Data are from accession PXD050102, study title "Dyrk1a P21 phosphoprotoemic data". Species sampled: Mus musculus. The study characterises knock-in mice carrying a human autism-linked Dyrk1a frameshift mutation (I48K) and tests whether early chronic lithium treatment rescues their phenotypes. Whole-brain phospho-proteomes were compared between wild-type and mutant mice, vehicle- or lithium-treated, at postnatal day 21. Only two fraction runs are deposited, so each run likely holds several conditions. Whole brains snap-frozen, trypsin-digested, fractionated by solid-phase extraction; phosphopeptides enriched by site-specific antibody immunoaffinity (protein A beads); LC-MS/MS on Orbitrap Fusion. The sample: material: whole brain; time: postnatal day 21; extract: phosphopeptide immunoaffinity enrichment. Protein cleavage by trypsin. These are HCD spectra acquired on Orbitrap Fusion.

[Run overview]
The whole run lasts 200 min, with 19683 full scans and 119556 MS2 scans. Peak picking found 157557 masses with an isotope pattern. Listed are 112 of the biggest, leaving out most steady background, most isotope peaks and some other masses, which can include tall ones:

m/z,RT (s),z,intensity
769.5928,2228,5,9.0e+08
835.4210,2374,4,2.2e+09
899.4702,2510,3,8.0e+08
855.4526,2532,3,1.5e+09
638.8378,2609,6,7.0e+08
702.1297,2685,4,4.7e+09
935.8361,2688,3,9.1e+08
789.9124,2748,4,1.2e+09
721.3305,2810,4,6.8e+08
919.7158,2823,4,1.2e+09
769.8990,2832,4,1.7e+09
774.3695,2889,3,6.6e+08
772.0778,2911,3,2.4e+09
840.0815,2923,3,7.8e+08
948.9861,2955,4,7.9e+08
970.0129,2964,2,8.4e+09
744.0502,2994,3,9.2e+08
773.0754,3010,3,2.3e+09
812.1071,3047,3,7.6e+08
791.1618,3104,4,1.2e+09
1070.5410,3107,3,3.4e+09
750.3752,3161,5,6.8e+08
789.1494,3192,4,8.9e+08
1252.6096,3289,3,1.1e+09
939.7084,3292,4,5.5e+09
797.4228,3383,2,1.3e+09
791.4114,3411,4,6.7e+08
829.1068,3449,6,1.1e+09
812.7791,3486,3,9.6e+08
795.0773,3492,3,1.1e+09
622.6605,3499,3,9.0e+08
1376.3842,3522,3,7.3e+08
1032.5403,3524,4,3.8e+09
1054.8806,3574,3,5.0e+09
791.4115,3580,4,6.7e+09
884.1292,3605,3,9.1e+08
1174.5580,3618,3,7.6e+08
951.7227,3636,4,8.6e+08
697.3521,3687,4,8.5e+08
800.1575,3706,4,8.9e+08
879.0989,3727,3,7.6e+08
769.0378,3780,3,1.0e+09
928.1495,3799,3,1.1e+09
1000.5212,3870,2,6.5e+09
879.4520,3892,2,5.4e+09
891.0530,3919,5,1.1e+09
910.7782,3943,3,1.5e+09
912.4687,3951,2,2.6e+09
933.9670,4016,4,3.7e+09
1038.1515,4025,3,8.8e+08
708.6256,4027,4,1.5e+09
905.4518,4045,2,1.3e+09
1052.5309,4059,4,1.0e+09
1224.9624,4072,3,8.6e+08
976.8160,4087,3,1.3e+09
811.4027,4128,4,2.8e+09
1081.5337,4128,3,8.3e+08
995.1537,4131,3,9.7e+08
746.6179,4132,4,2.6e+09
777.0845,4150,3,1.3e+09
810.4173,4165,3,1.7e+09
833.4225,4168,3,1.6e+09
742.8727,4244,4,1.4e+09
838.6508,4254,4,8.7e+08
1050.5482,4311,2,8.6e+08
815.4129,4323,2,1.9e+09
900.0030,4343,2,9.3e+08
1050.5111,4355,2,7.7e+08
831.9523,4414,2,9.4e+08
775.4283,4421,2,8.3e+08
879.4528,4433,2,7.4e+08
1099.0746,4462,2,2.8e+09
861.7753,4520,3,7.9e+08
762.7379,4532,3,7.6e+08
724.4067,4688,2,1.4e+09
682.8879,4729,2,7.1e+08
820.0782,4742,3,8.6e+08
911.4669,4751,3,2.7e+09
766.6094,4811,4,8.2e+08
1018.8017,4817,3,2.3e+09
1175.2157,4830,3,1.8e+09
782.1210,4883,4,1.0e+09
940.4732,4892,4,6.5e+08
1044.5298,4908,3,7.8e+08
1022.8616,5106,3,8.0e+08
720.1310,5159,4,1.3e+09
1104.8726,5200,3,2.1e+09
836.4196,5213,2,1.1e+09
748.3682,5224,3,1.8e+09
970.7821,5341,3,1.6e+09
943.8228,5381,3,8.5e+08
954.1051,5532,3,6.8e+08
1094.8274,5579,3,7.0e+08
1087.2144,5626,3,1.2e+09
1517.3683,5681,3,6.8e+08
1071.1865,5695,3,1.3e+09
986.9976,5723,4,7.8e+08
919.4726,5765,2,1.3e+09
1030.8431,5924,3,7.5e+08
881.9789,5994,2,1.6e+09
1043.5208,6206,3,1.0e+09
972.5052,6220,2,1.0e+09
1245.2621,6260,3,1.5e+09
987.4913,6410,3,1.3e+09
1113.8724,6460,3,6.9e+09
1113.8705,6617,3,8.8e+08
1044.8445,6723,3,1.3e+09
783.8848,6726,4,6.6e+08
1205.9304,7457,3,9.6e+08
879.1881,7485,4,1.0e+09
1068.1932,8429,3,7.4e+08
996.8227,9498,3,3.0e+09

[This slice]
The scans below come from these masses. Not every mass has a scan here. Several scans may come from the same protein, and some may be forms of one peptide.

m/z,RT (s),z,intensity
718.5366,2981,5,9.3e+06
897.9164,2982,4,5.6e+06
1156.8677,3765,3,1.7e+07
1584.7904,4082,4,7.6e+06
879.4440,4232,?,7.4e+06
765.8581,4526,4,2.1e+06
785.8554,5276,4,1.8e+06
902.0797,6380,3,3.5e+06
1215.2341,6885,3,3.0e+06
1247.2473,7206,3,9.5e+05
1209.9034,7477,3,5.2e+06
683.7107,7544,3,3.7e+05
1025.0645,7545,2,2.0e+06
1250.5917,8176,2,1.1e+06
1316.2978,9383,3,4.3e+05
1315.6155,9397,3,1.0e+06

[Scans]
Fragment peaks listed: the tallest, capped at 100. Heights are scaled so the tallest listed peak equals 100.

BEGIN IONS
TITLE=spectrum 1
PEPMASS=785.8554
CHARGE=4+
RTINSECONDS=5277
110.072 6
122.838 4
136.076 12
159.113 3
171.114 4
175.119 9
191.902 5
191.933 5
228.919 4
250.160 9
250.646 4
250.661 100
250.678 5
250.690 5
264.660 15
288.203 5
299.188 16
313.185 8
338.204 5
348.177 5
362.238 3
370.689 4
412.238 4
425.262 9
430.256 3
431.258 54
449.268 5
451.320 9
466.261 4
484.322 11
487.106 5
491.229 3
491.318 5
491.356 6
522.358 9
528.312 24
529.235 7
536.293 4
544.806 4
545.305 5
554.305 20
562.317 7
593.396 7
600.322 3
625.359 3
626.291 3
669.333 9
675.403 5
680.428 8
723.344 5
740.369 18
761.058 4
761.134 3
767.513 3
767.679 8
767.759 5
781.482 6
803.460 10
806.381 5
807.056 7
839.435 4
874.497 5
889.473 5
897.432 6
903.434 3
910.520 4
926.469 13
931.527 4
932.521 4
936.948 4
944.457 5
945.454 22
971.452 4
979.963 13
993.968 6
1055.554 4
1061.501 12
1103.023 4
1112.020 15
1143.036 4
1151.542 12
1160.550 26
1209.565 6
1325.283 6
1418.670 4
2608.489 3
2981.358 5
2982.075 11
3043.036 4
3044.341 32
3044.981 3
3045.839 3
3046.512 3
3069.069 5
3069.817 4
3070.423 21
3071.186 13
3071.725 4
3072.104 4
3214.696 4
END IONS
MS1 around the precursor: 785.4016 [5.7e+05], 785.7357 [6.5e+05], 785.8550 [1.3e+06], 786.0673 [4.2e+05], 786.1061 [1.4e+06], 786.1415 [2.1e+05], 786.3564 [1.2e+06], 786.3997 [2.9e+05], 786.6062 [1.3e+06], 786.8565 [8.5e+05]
Explained peaks: y(1) +R = 175.119 | y(2) +L = 288.203 | y(3) +H = 425.262 | y(4) +E = 554.305 | y(5) +D = 669.333 | y(6) +A = 740.369 | y(6)(2+) = 370.689 | y(7) +V = 839.435 | y(8) +S = 926.469 | y(12) = 1418.670 | y(16)(2+) = 945.454 | b(1) +[TMTpro]-G = 362.238 | b(2) +S[Phospho] = 529.235 | b(3) +P = 626.291 | b(4) +P = 723.344 | y(4)-18 = 536.293 | y(16)-17(2+) = 936.948 | y(17)-98(2+) = 979.963 | y(18)-98(2+) = 1061.501 | y(19)-98(2+) = 1112.020 | y(20)-98(2+) = 1160.550 | b(2)-98 = 431.258 | b(3)-98 = 528.312 | b(4)-98 = 625.359 | b(6)-18 = 903.434 | Imm-H = 110.072 | Imm-Y = 136.076
Top hit: [TMTpro]-GS[Phospho]PPPTYS[Phospho]PSMRPTYMSVADEHLR (prob. 99%)
From: Protein tweety homolog 2 (Ttyh2, Q3TH73)

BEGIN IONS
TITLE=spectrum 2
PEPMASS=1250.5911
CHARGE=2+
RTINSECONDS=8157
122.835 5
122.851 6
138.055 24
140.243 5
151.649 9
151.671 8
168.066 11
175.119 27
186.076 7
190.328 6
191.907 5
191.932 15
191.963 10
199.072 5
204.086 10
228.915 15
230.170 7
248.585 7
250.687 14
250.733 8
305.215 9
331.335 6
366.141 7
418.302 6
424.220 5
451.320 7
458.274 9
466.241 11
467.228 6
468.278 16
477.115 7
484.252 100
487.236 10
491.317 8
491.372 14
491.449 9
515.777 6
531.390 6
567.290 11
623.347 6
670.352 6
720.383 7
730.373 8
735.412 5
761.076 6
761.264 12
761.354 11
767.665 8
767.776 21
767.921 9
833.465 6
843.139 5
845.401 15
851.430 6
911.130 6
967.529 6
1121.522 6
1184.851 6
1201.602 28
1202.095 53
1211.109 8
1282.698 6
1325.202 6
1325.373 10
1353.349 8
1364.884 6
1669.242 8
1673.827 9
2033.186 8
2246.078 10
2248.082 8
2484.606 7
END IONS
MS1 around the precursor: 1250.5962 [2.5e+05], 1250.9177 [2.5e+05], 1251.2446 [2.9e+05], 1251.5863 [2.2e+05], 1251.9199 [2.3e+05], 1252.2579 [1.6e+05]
Explained peaks: y(1) +R = 175.119 | y(4) +PPD = 484.252 | b(1) +[TMTpro]-Y = 468.278 | b(3) +FD = 730.373 | b(4) +D = 845.401 | y(4)-18 = 466.241 | y(4)-17 = 467.228 | y(5)-98 = 567.290 | parent-98(2+) = 1201.602 | whole tag = 305.215 | parent-98(2+) iso1 = 1202.095
Top hit: [TMTpro]-YFDDEFTAQSITIT[Phospho]PPDR (prob. 80%)
From: RAC-beta serine/threonine-protein kinase (Akt2, Q60823), if the peptide is right

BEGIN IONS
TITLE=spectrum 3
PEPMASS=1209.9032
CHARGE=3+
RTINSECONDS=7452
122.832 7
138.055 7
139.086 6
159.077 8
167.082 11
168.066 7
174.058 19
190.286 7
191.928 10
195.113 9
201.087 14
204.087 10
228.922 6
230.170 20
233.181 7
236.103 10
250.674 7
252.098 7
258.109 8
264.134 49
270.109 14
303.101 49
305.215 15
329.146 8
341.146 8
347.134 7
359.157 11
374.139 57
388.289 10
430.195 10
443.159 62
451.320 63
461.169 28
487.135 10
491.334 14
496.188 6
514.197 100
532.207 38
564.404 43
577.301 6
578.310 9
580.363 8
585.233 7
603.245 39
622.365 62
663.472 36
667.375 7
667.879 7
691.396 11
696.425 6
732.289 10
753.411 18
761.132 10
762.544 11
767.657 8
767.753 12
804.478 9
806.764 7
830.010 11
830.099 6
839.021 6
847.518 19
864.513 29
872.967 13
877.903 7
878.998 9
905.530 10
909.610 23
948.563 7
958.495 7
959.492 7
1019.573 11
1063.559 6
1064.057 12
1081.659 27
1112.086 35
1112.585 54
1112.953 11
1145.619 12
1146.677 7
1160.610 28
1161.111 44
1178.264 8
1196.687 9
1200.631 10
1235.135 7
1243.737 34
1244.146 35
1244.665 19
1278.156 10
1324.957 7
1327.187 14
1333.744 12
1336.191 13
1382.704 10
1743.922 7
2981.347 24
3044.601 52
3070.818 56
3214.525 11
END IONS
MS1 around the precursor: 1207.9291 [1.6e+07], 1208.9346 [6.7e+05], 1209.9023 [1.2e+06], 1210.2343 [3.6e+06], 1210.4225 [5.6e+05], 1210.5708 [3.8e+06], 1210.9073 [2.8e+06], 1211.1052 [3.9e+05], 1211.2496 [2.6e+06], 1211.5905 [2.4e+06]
Explained peaks: y(1) +K[TMTpro] = 451.320 | y(2) +L = 564.404 | y(3) +V = 663.472 | y(4) +V = 762.544 | y(5) +F = 909.610 | y(7) +GD = 1081.659 | y(8) +D = 1196.687 | y(9) +H = 1333.744 | y(9)(2+) = 667.375 | y(12) +HC[Carbamidomethyl]I = 1743.922 | y(14)(2+) +GD = 958.495 | y(16)(2+) +PL = 1063.559 | y(17)(2+) +P = 1112.086 | y(18)(2+) +P = 1160.610 | b(1) +[Acetyl]-M = 174.058 | b(2) +E = 303.101 | b(3) +A = 374.139 | b(4) +S = 461.169 | b(5) +A = 532.207 | b(6) +A = 603.245 | b(7) +E = 732.289 | y(19)-17(2+) = 1200.631 | b(4)-18 = 443.159 | b(5)-18 = 514.197 | b(6)-18 = 585.233 | AS internal = 159.077 | PP internal = 195.113 | EA internal = 201.087 | EQ internal = 258.109 | AEQ internal = 329.146 | EASA internal = 359.157 | PPPLGD internal = 577.301 | whole tag = 305.215 | y(9)(2+) iso1 = 667.879 | y(16)(2+) iso1 = 1064.057 | y(17)(2+) iso1 = 1112.585 | y(18)(2+) iso1 = 1161.111
Top hit: [Acetyl]-MEASAAEQPSS[Phospho]PPPPLGDHC[Carbamidomethyl]IHDGDFVVLK[TMTpro] (prob. 75%) / [Acetyl]-MEASAAEQPS[Phospho]SPPPPLGDHC[Carbamidomethyl]IHDGDFVVLK[TMTpro] (prob. 25%)
The peaks do not settle the modification site.
From: tRNA (adenine(58)-N(1))-methyltransferase non-catalytic subunit TRM6 (Trmt6, Q8CE96)

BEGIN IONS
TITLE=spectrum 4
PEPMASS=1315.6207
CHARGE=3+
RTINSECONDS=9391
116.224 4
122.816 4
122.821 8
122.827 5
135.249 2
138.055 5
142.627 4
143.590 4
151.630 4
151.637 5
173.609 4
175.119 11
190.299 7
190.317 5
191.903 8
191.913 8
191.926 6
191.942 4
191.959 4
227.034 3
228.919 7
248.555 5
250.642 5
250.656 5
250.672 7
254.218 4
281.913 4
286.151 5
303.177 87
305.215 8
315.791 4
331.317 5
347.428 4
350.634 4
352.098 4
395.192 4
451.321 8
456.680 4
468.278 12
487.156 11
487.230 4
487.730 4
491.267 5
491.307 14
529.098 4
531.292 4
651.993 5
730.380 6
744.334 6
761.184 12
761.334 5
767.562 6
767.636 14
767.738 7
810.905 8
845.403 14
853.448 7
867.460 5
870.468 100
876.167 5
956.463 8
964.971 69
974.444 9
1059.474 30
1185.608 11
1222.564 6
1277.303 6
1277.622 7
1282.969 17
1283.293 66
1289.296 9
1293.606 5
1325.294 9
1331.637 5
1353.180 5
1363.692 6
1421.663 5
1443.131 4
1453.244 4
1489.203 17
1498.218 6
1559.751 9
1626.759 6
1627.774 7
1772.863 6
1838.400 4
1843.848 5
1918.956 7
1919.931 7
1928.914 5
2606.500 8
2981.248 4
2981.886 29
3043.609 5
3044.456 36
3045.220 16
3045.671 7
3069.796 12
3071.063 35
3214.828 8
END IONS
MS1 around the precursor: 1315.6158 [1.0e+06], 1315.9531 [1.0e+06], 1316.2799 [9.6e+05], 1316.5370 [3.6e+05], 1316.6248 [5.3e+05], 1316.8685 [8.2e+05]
Explained peaks: y(1) +R = 175.119 | y(2) +Q = 303.177 | y(4) +LD = 531.292 | y(7) +PLE = 870.468 | y(10) +SLD = 1185.608 | y(16) = 1928.914 | y(16)(2+) = 964.971 | b(1) +[TMTpro]-Y = 468.278 | b(3) +FD = 730.380 | b(4) +D = 845.403 | b(5) +E = 974.444 | b(7) +FT = 1222.564 | b(8) +A = 1293.606 | b(9) +Q = 1421.663 | y(2)-17 = 286.151 | y(7)-17 = 853.448 | y(16)-17(2+) = 956.463 | y(24)-98(2+) = 1363.692 | b(14)-98 = 1918.956 | b(20)-98(2+) = 1331.637 | b(23)-98(2+) = 1489.203 | b(28)-98(2+) = 1772.863 | parent-98(3+) = 1282.969 | PPDRYD internal = 744.334 | whole tag = 305.215 | parent-98(3+) iso1 = 1283.293
Top hit: [TMTpro]-YFDDEFTAQSITIT[Phospho]PPDRYDSLDPLELDQR (prob. 60%) / [TMTpro]-YFDDEFTAQS[Phospho]ITITPPDRYDSLDPLELDQR (prob. 20%) / [TMTpro]-YFDDEFTAQSIT[Phospho]ITPPDRYDSLDPLELDQR (prob. 10%)
The peaks do not settle the modification site.
From: RAC-beta serine/threonine-protein kinase (Akt2, Q60823)

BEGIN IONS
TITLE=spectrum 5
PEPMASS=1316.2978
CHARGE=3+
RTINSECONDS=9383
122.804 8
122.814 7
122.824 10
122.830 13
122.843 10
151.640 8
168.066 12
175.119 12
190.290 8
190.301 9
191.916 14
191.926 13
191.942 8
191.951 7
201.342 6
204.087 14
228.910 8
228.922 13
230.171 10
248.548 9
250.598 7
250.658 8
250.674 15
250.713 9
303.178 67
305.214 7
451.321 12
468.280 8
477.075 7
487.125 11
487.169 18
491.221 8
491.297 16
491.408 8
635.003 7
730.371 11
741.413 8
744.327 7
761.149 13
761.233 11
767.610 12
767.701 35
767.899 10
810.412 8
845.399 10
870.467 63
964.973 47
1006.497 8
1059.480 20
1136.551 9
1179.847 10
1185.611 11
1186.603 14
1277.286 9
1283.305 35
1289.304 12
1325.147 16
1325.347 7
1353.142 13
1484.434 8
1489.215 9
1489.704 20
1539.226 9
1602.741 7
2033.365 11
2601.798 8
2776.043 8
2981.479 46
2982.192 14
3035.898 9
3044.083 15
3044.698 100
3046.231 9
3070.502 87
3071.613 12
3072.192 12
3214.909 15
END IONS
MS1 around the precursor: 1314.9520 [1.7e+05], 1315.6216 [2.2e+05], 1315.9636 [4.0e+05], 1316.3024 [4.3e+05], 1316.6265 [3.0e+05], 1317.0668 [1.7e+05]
Explained peaks: y(1) +R = 175.119 | y(2) +Q = 303.178 | y(7) = 870.467 | y(10) +SLD = 1185.611 | y(13)(2+) +RYD = 810.412 | y(16)(2+) +PPD = 964.973 | b(1) +[TMTpro]-Y = 468.280 | b(3) +FD = 730.371 | b(4) +D = 845.399 | y(17)-98(2+) = 1006.497 | y(23)-18(2+) = 1353.142 | b(23)-98(2+) = 1489.215 | PPDRYD internal = 744.327 | whole tag = 305.214 | b(23)-98(2+) iso1 = 1489.704
Top hit: [TMTpro]-YFDDEFTAQSITIT[Phospho]PPDRYDSLDPLELDQR via the M+2 peak (prob. 60%) / [TMTpro]-YFDDEFT[Phospho]AQSITITPPDRYDSLDPLELDQR via the M+2 peak (prob. 15%) / [TMTpro]-YFDDEFTAQS[Phospho]ITITPPDRYDSLDPLELDQR via the M+2 peak (prob. 10%)
The peaks do not settle the modification site.
From: RAC-beta serine/threonine-protein kinase (Akt2, Q60823)

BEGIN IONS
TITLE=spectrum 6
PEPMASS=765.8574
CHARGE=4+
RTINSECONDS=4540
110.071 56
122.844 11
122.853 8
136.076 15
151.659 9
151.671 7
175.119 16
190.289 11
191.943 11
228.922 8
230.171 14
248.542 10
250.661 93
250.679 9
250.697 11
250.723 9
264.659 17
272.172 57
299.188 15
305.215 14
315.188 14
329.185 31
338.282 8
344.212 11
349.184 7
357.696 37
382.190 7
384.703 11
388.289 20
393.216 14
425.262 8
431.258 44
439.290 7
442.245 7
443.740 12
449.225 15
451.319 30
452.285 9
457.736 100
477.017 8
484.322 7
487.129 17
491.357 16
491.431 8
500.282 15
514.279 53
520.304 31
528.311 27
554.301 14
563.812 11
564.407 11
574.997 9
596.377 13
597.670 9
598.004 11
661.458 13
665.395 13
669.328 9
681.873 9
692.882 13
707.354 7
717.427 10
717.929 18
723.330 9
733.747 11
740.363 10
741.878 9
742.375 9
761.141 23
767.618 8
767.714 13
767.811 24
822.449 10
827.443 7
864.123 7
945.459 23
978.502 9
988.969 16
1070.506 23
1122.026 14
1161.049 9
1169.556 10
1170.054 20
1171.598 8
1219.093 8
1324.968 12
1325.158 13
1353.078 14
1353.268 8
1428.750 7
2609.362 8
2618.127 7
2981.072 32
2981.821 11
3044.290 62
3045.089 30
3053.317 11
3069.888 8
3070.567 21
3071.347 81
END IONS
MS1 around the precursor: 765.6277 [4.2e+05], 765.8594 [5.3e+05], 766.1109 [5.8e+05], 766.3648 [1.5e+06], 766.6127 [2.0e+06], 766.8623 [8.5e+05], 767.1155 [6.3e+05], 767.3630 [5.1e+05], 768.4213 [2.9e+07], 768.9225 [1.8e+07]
Against scan 1, the neutral mass is about 79.99 Da lighter. The peaks in common include scan 1's b(4), y(1), y(3), y(4), y(5), y(6) and y(16)(2+).
Explained peaks: y(1) +R = 175.119 | y(3) +HL = 425.262 | y(4) +E = 554.301 | y(5) +D = 669.328 | y(6) +A = 740.363 | y(16)(2+) = 945.459 | y(17)(2+) +S = 988.969 | y(18)(2+) +Y = 1070.506 | y(20)(2+) +PT = 1169.556 | b(4) = 723.330 | b(18)(2+) = 1161.049 | b(2)-98 = 431.258 | b(3)-98 = 528.311 | b(21)-18 = 2618.127 | Imm-H = 110.071 | Imm-Y = 136.076 | whole tag = 305.215 | y(20)(2+) iso1 = 1170.054
Top hit: [TMTpro]-GS[Phospho]PPPTYSPSMRPTYMSVADEHLR (prob. 90%)
From: Protein tweety homolog 2 (Ttyh2, Q3TH73)

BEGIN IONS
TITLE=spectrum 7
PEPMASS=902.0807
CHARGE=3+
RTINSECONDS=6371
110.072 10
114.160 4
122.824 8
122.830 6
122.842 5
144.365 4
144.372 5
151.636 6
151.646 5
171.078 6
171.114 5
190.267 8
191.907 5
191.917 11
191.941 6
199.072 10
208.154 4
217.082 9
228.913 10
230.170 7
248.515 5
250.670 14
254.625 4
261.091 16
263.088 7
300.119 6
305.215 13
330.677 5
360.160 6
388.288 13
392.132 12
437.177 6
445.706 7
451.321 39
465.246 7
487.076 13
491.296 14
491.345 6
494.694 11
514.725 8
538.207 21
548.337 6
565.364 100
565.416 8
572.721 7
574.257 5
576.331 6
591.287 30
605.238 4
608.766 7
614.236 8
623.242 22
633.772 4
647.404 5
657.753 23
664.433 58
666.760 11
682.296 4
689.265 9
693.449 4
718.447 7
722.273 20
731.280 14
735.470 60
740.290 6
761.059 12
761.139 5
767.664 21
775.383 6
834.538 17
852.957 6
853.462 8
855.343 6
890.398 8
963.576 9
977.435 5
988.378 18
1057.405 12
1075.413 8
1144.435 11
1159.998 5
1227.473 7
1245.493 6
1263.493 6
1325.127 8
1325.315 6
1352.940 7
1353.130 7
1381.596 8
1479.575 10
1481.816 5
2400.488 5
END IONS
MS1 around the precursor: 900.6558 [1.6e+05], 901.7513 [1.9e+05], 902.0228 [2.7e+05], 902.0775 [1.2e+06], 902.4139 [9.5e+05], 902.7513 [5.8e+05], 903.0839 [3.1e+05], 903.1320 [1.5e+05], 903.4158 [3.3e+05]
Explained peaks: y(1) +K[TMTpro] = 451.321 | y(2) +N = 565.364 | y(3) +V = 664.433 | y(4) +A = 735.470 | y(5) +V = 834.538 | y(6) +E = 963.576 | b(1) +[TMTpro]-C[Carbamidomethyl] = 465.246 | b(3) +GS[Phospho] = 689.265 | b(6) +PSD = 988.378 | b(7) +S = 1075.413 | b(9) +ST = 1263.493 | b(11) +SE = 1479.575 | y(2)-17 = 548.337 | y(3)-17 = 647.404 | y(4)-17 = 718.447 | b(3)-98 = 591.287 | b(5)-18 = 855.343 | b(6)-98 = 890.398 | b(7)-98 = 977.435 | b(7)-18 = 1057.405 | b(8)-18 = 1144.435 | b(11)-98 = 1381.596 | VA internal = 171.114 | SE-18 internal = 199.072 | SE internal = 217.082 | EM internal = 261.091 | MM internal = 263.088 | PSD internal = 300.119 | MEV internal = 360.160 | EMM internal = 392.132 | whole tag = 305.215
Top hit: [TMTpro]-C[Carbamidomethyl]GS[Phospho]PSDSSTSEMMEVAVNK[TMTpro] (prob. 99%)
From: RAC-beta serine/threonine-protein kinase (Akt2, Q60823)

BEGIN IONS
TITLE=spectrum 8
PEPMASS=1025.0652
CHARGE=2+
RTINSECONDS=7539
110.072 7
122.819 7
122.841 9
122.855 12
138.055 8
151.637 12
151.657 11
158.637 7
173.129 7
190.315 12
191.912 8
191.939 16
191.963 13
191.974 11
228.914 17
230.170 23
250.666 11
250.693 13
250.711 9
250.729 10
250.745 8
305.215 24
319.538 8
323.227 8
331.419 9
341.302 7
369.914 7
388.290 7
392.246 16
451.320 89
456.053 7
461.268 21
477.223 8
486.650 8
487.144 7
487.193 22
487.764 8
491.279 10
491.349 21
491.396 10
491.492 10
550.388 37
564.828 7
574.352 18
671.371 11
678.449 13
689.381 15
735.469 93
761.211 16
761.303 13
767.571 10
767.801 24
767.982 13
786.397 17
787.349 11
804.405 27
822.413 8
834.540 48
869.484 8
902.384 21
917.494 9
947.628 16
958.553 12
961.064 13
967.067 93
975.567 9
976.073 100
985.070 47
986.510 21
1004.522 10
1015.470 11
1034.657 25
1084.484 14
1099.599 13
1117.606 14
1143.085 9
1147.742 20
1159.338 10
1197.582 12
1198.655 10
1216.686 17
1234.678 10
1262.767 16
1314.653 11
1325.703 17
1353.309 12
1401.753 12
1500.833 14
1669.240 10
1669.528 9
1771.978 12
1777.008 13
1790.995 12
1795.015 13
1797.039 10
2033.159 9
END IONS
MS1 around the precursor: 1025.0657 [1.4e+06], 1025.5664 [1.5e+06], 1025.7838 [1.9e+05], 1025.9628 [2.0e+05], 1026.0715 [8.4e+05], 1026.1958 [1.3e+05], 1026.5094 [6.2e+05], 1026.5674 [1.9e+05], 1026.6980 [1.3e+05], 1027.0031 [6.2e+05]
Explained peaks: y(1) +K[TMTpro] = 451.320 | y(2) +V = 550.388 | y(3) +Q = 678.449 | y(4) +G = 735.469 | y(5) +V = 834.540 | y(6) +I = 947.628 | y(7) +S = 1034.657 | y(8) +L = 1147.742 | y(9) +D = 1262.767 | b(1) +[TMTpro]-S = 392.246 | b(4) +S[Phospho]LD = 787.349 | b(5) +D = 902.384 | b(6) +L = 1015.470 | b(9) +SIV = 1314.653 | b(2)-98 = 461.268 | b(3)-98 = 574.352 | b(4)-98 = 689.381 | b(5)-98 = 804.405 | b(6)-98 = 917.494 | b(7)-98 = 1004.522 | b(7)-18 = 1084.484 | b(8)-98 = 1117.606 | b(8)-18 = 1197.582 | b(9)-98 = 1216.686 | b(11)-98 = 1401.753 | b(12)-98 = 1500.833 | parent-98(2+) = 976.073 | whole tag = 305.215
Top hit: [TMTpro]-SS[Phospho]LDDLSIVGQVK[TMTpro] (prob. 98%)
From: Monoacylglycerol lipase ABHD6 (Abhd6, Q8R2Y0)

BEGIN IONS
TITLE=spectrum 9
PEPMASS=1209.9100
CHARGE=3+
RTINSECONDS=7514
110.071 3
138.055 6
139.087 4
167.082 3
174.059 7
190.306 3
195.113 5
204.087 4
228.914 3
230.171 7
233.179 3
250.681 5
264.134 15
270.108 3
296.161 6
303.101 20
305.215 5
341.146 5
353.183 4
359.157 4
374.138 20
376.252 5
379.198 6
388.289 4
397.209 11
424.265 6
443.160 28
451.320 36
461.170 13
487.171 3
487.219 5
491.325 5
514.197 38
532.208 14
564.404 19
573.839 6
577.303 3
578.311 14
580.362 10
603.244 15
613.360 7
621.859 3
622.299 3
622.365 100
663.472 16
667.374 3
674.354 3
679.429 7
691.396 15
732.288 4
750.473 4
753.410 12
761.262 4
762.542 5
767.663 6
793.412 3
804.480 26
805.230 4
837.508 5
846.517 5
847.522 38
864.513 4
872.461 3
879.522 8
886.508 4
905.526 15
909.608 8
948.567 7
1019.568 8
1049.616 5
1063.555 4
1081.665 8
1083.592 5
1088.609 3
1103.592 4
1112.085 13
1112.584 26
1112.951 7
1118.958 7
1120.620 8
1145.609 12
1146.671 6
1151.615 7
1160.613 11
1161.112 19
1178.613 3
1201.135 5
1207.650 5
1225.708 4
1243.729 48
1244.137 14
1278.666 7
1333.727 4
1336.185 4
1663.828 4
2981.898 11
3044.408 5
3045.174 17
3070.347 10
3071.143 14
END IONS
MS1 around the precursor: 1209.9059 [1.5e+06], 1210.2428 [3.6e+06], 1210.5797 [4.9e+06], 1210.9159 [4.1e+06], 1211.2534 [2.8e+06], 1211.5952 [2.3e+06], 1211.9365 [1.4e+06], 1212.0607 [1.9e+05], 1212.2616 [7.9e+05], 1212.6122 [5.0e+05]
Explained peaks: y(1) +K[TMTpro] = 451.320 | y(2) +L = 564.404 | y(3) +V = 663.472 | y(4) +V = 762.542 | y(5) +F = 909.608 | y(7) +GD = 1081.665 | y(9)(2+) +HD = 667.374 | y(12)(2+) +HC[Carbamidomethyl]I = 872.461 | y(16)(2+) = 1063.555 | y(17)(2+) +P = 1112.085 | y(18)(2+) +P = 1160.613 | b(1) +[Acetyl]-M = 174.059 | b(2) +E = 303.101 | b(3) +A = 374.138 | b(4) +S = 461.170 | b(5) +A = 532.208 | b(6) +A = 603.244 | b(7) +E = 732.288 | b(4)-18 = 443.160 | b(5)-18 = 514.197 | EASA internal = 359.157 | Imm-H = 110.071 | whole tag = 305.215 | y(17)(2+) iso1 = 1112.584 | y(18)(2+) iso1 = 1161.112
Top hit: [Acetyl]-MEASAAEQPSS[Phospho]PPPPLGDHC[Carbamidomethyl]IHDGDFVVLK[TMTpro] (prob. 70%) / [Acetyl]-MEASAAEQPS[Phospho]SPPPPLGDHC[Carbamidomethyl]IHDGDFVVLK[TMTpro] (prob. 25%)
The peaks do not settle the modification site.
From: tRNA (adenine(58)-N(1))-methyltransferase non-catalytic subunit TRM6 (Trmt6, Q8CE96)

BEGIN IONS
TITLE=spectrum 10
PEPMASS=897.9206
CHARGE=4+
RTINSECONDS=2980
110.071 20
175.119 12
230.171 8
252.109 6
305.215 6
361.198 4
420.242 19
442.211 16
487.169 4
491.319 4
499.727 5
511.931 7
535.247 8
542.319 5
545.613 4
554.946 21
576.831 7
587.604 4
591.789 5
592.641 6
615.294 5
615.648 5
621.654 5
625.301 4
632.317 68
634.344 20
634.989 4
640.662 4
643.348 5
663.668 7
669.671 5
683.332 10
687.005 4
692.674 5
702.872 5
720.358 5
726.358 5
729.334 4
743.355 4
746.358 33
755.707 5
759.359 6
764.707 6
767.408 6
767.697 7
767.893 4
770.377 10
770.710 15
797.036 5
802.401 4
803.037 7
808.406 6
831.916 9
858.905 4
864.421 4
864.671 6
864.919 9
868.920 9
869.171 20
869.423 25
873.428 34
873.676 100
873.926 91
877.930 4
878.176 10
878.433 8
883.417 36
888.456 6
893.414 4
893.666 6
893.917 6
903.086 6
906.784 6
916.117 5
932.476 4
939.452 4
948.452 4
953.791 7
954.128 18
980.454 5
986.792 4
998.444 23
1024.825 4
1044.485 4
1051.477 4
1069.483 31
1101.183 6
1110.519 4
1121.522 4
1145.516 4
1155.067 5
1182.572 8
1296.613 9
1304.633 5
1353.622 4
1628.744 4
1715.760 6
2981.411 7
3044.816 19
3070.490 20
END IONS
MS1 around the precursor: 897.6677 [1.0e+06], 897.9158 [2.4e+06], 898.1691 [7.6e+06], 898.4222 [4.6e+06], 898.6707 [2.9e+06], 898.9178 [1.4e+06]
Explained peaks: y(1) +R = 175.119 | y(2) +W = 361.198 | y(5) +PSS = 632.317 | y(6) +N = 746.358 | y(7) +H = 883.417 | y(7)(2+) = 442.211 | y(8) +D = 998.444 | y(8)(2+) = 499.727 | y(9) +A = 1069.483 | y(9)(2+) = 535.247 | y(10) +L = 1182.572 | y(10)(2+) = 591.789 | y(11) +N = 1296.613 | y(15) = 1628.744 | y(16) +S = 1715.760 | b(1) +[TMTpro]-D = 420.242 | b(5)(2+) = 542.319 | b(7)(2+) +S[Phospho]D = 683.332 | b(10)(3+) +HEE = 587.604 | b(11)(3+) +L = 625.301 | b(17)(3+) = 803.037 | b(19)(3+) +LA = 864.421 | b(20)(2+) +D = 1353.622 | y(5)-17 = 615.294 | y(6)-17 = 729.334 | y(9)-18 = 1051.477 | b(6)-98(2+) = 576.831 | b(7)-98(2+) = 634.344 | b(8)-98(2+) = 702.872 | b(8)-17(2+) = 743.355 | b(10)-98(2+) = 831.916 | b(11)-98(2+) = 888.456 | b(14)-17(2+) = 1044.485 | b(17)-98(2+) = 1155.067 | b(20)-98(2+) = 1304.633 | parent-98(4+) = 873.428 | parent-18(4+) = 893.414 | parent-17(4+) = 893.666 | HN internal = 252.109 | Imm-H = 110.071 | whole tag = 305.215 | parent-98(4+) iso1 = 873.676 | parent-98(4+) iso2 = 873.926 | parent-17(4+) iso1 = 893.917
Top hit: [TMTpro]-DGSSK[TMTpro]S[Phospho]DHEELSGSSTNLADHNPSSWR (prob. 70%) / [TMTpro]-DGS[Phospho]SK[TMTpro]SDHEELSGSSTNLADHNPSSWR (prob. 15%) / [TMTpro]-DGSS[Phospho]K[TMTpro]SDHEELSGSSTNLADHNPSSWR (prob. 10%)
The peaks do not settle the modification site.
From: Homeobox protein Meis2 (Meis2, P97367)

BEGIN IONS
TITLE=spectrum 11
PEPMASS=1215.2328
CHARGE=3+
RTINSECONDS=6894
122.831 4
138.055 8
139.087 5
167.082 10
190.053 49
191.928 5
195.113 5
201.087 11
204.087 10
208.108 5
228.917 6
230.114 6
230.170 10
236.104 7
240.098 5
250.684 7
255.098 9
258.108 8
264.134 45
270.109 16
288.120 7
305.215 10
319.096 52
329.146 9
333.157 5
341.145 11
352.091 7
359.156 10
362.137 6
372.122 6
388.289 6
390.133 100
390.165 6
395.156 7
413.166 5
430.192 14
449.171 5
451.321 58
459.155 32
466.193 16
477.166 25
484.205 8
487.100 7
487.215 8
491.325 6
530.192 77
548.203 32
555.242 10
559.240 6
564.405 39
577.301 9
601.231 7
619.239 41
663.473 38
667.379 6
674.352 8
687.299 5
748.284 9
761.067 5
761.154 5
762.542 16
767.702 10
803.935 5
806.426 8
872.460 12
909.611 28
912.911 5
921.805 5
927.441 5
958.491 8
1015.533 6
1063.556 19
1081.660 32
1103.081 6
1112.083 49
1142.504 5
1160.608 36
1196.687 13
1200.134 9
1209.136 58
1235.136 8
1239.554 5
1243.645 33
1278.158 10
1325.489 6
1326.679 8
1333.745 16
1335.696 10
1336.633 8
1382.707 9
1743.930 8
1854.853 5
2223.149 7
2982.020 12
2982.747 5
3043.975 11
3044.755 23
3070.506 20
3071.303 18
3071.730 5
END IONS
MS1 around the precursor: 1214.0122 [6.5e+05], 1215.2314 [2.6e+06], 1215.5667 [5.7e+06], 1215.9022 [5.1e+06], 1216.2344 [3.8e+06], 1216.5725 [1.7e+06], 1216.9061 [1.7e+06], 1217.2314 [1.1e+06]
Explained peaks: y(1) +K[TMTpro] = 451.321 | y(2) +L = 564.405 | y(3) +V = 663.473 | y(4) +V = 762.542 | y(5) +F = 909.611 | y(7) +GD = 1081.660 | y(8) +D = 1196.687 | y(9) +H = 1333.745 | y(9)(2+) = 667.379 | y(11)(2+) +C[Carbamidomethyl]I = 803.935 | y(12) +H = 1743.930 | y(12)(2+) = 872.460 | y(14)(2+) +GD = 958.491 | y(16)(2+) +PL = 1063.556 | y(17) +P = 2223.149 | y(17)(2+) = 1112.083 | y(18)(2+) +P = 1160.608 | y(19)(2+) +P = 1209.136 | b(1) +[Acetyl]-M[Oxidation] = 190.053 | b(2) +E = 319.096 | b(3) +A = 390.133 | b(4) +S = 477.166 | b(5) +A = 548.203 | b(6) +A = 619.239 | b(7) +E = 748.284 | y(17)-18(2+) = 1103.081 | y(19)-18(2+) = 1200.134 | y(20)-98(2+) = 1243.645 | y(22)-98(2+) = 1335.696 | b(2)-64 = 255.098 | b(3)-18 = 372.122 | b(4)-64 = 413.166 | b(4)-18 = 459.155 | b(5)-64 = 484.205 | b(5)-18 = 530.192 | b(6)-64 = 555.242 | b(6)-18 = 601.231 | a(3) = 362.137 | a(4) = 449.171 | PP internal = 195.113 | EA internal = 201.087 | ASA internal = 230.114 | EQ-18 internal = 240.098 | EQ internal = 258.108 | EAS-18 internal = 270.109 | EAS internal = 288.120 | AEQ internal = 329.146 | PSS[Phospho] internal = 352.091 | EASA internal = 359.156 | PPPLGD internal = 577.301 | whole tag = 305.215
Top hit: [Acetyl]-M[Oxidation]EASAAEQPSS[Phospho]PPPPLGDHC[Carbamidomethyl]IHDGDFVVLK[TMTpro] (prob. 98%)
From: tRNA (adenine(58)-N(1))-methyltransferase non-catalytic subunit TRM6 (Trmt6, Q8CE96)

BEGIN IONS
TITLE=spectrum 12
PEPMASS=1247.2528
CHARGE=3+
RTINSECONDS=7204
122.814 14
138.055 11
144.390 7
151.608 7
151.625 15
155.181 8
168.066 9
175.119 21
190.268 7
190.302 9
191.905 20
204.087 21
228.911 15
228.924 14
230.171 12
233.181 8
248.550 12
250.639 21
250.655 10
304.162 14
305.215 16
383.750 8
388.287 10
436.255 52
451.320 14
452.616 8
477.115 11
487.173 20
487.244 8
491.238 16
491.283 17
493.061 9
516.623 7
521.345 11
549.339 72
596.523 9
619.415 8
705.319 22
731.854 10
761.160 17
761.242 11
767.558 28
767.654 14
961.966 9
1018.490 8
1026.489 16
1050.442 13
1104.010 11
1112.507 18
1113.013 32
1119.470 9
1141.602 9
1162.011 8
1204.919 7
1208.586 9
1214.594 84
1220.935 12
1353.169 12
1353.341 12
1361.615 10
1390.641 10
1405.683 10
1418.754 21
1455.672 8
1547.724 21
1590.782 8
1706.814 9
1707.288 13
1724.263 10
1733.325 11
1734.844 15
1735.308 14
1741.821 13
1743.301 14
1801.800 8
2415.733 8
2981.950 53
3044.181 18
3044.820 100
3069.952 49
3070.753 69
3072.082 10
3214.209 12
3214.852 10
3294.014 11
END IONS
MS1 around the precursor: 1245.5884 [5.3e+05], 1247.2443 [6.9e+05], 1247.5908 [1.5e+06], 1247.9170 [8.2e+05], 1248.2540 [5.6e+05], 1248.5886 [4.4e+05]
Explained peaks: y(1) +R = 175.119 | y(2) +E = 304.162 | y(7) = 705.319 | y(10) +SEE = 1050.442 | b(1) +[TMTpro]-M = 436.255 | b(2) +L = 549.339 | b(10) = 1418.754 | y(11)-98 = 1119.470 | y(15)-98(2+) = 961.966 | y(16)-98(2+) = 1026.489 | y(18)-98(2+) = 1112.507 | a(2) = 521.345 | parent-98(3+) = 1214.594 | whole tag = 305.215 | y(18)-98(2+) iso1 = 1113.013
Top hit: [TMTpro]-MLPSLQESLDGDEK[TMTpro]ELES[Phospho]SEEGGSAEER (prob. 85%)
From: Protein Njmu-R1 (Q9CYI0)

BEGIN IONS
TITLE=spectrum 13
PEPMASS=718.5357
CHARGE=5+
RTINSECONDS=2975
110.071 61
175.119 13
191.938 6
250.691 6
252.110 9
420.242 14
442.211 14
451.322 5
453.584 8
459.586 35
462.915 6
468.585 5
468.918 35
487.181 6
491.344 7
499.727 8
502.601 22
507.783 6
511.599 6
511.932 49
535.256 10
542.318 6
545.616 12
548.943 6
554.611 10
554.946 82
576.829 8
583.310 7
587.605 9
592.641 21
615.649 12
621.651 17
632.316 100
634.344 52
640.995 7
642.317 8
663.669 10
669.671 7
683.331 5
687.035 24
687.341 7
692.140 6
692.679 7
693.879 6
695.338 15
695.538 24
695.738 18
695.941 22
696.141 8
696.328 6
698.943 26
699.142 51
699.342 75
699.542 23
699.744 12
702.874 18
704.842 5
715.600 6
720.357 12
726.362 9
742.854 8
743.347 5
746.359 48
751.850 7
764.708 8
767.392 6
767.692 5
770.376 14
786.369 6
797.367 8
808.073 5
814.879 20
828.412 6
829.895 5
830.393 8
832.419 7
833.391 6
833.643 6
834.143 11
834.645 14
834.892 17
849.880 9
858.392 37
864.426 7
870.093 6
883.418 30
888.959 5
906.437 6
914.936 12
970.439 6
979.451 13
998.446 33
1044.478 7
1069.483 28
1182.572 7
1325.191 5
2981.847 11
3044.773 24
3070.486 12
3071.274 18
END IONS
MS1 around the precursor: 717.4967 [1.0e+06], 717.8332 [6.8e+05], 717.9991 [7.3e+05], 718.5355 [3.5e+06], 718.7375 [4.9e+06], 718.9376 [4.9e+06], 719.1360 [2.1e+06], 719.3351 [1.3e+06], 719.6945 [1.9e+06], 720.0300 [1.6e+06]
Explained peaks: y(1) +R = 175.119 | y(4) +SSW = 535.256 | y(5) +P = 632.316 | y(6) +N = 746.359 | y(7) +H = 883.418 | y(7)(2+) = 442.211 | y(8) +D = 998.446 | y(8)(2+) = 499.727 | y(9) +A = 1069.483 | y(10) +L = 1182.572 | y(12)(2+) +TN = 699.342 | y(13)(2+) +S = 742.854 | y(14)(2+) +S = 786.369 | y(15)(2+) +G = 814.879 | y(16)(2+) +S = 858.392 | y(17)(2+) +L = 914.936 | y(18)(2+) +E = 979.451 | y(19)(3+) +E = 696.328 | b(1) +[TMTpro]-D = 420.242 | b(5)(2+) = 542.318 | b(7)(2+) +S[Phospho]D = 683.331 | b(8)(2+) +H = 751.850 | b(10)(3+) +EE = 587.605 | y(16)-17(2+) = 849.880 | y(18)-18(2+) = 970.439 | b(6)-98(2+) = 576.829 | b(7)-98(2+) = 634.344 | b(8)-98(2+) = 702.874 | b(8)-17(2+) = 743.347 | b(9)-98(2+) = 767.392 | b(14)-17(2+) = 1044.478 | parent-98(5+) = 698.943 | HN internal = 252.110 | SK[TMTpro]S[Phospho] internal = 687.341 | Imm-H = 110.071 | parent-98(5+) iso1 = 699.142
Top hit: [TMTpro]-DGSSK[TMTpro]S[Phospho]DHEELSGSSTNLADHNPSSWR (prob. 60%) / [TMTpro]-DGS[Phospho]SK[TMTpro]SDHEELSGSSTNLADHNPSSWR (prob. 25%) / [TMTpro]-DGSS[Phospho]K[TMTpro]SDHEELSGSSTNLADHNPSSWR (prob. 15%)
The peaks do not settle the modification site.
From: Homeobox protein Meis2 (Meis2, P97367)

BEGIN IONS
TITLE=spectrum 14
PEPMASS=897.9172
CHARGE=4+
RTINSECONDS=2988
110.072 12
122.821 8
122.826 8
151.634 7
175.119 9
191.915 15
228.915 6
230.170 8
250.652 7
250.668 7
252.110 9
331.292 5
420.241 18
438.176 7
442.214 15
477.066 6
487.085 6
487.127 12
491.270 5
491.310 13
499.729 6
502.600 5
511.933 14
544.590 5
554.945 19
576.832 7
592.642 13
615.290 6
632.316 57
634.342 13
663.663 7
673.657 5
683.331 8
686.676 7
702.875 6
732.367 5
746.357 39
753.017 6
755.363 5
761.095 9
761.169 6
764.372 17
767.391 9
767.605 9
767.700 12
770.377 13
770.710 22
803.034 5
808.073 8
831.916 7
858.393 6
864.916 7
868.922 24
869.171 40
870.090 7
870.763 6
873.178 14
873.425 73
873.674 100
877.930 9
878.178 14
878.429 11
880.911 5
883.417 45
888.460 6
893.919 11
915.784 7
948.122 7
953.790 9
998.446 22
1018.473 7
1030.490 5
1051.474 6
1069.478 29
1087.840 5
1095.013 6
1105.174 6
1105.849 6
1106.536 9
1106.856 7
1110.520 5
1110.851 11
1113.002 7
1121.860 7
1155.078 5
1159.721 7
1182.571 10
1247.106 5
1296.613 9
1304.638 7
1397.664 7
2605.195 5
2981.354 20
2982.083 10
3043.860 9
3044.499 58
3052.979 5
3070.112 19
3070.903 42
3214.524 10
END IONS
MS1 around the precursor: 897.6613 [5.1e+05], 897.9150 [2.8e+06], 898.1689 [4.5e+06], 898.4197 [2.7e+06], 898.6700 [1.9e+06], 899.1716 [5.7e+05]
Explained peaks: y(1) +R = 175.119 | y(5) = 632.316 | y(6) +N = 746.357 | y(7) +H = 883.417 | y(7)(2+) = 442.214 | y(8) +D = 998.446 | y(8)(2+) = 499.729 | y(9) +A = 1069.478 | y(10) +L = 1182.571 | y(11) +N = 1296.613 | y(12) +T = 1397.664 | y(16)(2+) = 858.393 | b(1) +[TMTpro]-D = 420.241 | b(7)(2+) = 683.331 | b(9)(3+) +HE = 544.590 | b(10)(2+) +E = 880.911 | b(17)(3+) = 803.034 | y(5)-17 = 615.290 | y(9)-18 = 1051.474 | b(6)-98(2+) = 576.832 | b(7)-98(2+) = 634.342 | b(8)-98(2+) = 702.875 | b(9)-98(2+) = 767.391 | b(10)-98(2+) = 831.916 | b(11)-98(2+) = 888.460 | b(17)-98(2+) = 1155.078 | b(19)-98(2+) = 1247.106 | b(20)-98(2+) = 1304.638 | parent-98(4+) = 873.425 | ADHN internal = 438.176 | Imm-H = 110.072 | parent-98(4+) iso1 = 873.674
Top hit: [TMTpro]-DGS[Phospho]SK[TMTpro]SDHEELSGSSTNLADHNPSSWR (prob. 45%) / [TMTpro]-DGSS[Phospho]K[TMTpro]SDHEELSGSSTNLADHNPSSWR (prob. 30%) / [TMTpro]-DGSSK[TMTpro]S[Phospho]DHEELSGSSTNLADHNPSSWR (prob. 25%)
The peaks do not settle the modification site.
From: Homeobox protein Meis2 (Meis2, P97367)

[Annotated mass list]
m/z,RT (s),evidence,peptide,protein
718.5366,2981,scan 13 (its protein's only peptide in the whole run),[TMTpro]-DGSSK[TMTpro]S[Phospho]DHEELSGSSTNLADHNPSSWR (site uncertain),Meis2 (rests on one peptide)
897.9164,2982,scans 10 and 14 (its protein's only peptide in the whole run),[TMTpro]-DGSSK[TMTpro]S[Phospho]DHEELSGSSTNLADHNPSSWR (site uncertain),Meis2 (rests on one peptide)
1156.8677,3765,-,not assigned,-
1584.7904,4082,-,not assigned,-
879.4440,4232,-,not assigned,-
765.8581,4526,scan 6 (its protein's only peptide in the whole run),[TMTpro]-GS[Phospho]PPPTYSPSMRPTYMSVADEHLR,Ttyh2 (rests on one peptide)
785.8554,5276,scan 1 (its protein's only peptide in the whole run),[TMTpro]-GS[Phospho]PPPTYS[Phospho]PSMRPTYMSVADEHLR,Ttyh2 (rests on one peptide)
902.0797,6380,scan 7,[TMTpro]-C[Carbamidomethyl]GS[Phospho]PSDSSTSEMMEVAVNK[TMTpro],Akt2
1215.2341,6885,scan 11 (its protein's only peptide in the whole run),[Acetyl]-M[Oxidation]EASAAEQPSS[Phospho]PPPPLGDHC[Carbamidomethyl]IHDGDFVVLK[TMTpro],Trmt6 (rests on one peptide)
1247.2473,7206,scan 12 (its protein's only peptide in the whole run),[TMTpro]-MLPSLQESLDGDEK[TMTpro]ELES[Phospho]SEEGGSAEER,Protein Njmu-R1 (Q9CYI0) (rests on one peptide)
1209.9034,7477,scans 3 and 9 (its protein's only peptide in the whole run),[Acetyl]-MEASAAEQPSS[Phospho]PPPPLGDHC[Carbamidomethyl]IHDGDFVVLK[TMTpro] (site uncertain),Trmt6 (rests on one peptide)
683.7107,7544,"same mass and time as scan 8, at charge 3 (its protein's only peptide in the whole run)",[TMTpro]-SS[Phospho]LDDLSIVGQVK[TMTpro],Abhd6 (rests on one peptide)
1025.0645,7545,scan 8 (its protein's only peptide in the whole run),[TMTpro]-SS[Phospho]LDDLSIVGQVK[TMTpro],Abhd6 (rests on one peptide)
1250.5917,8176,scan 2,[TMTpro]-YFDDEFTAQSITIT[Phospho]PPDR (uncertain),"Akt2, if the peptide is right"
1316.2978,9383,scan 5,[TMTpro]-YFDDEFTAQSITIT[Phospho]PPDRYDSLDPLELDQR via the M+2 peak (site uncertain),Akt2
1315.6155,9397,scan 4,[TMTpro]-YFDDEFTAQSITIT[Phospho]PPDRYDSLDPLELDQR (site uncertain),Akt2

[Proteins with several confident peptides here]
- Scans 4, 5 and 7: 2 peptides of RAC-beta serine/threonine-protein kinase (Akt2, Q60823). These scans cover residues 124-142 and 438-467 of its 481 residues. Scan 2 may belong here too.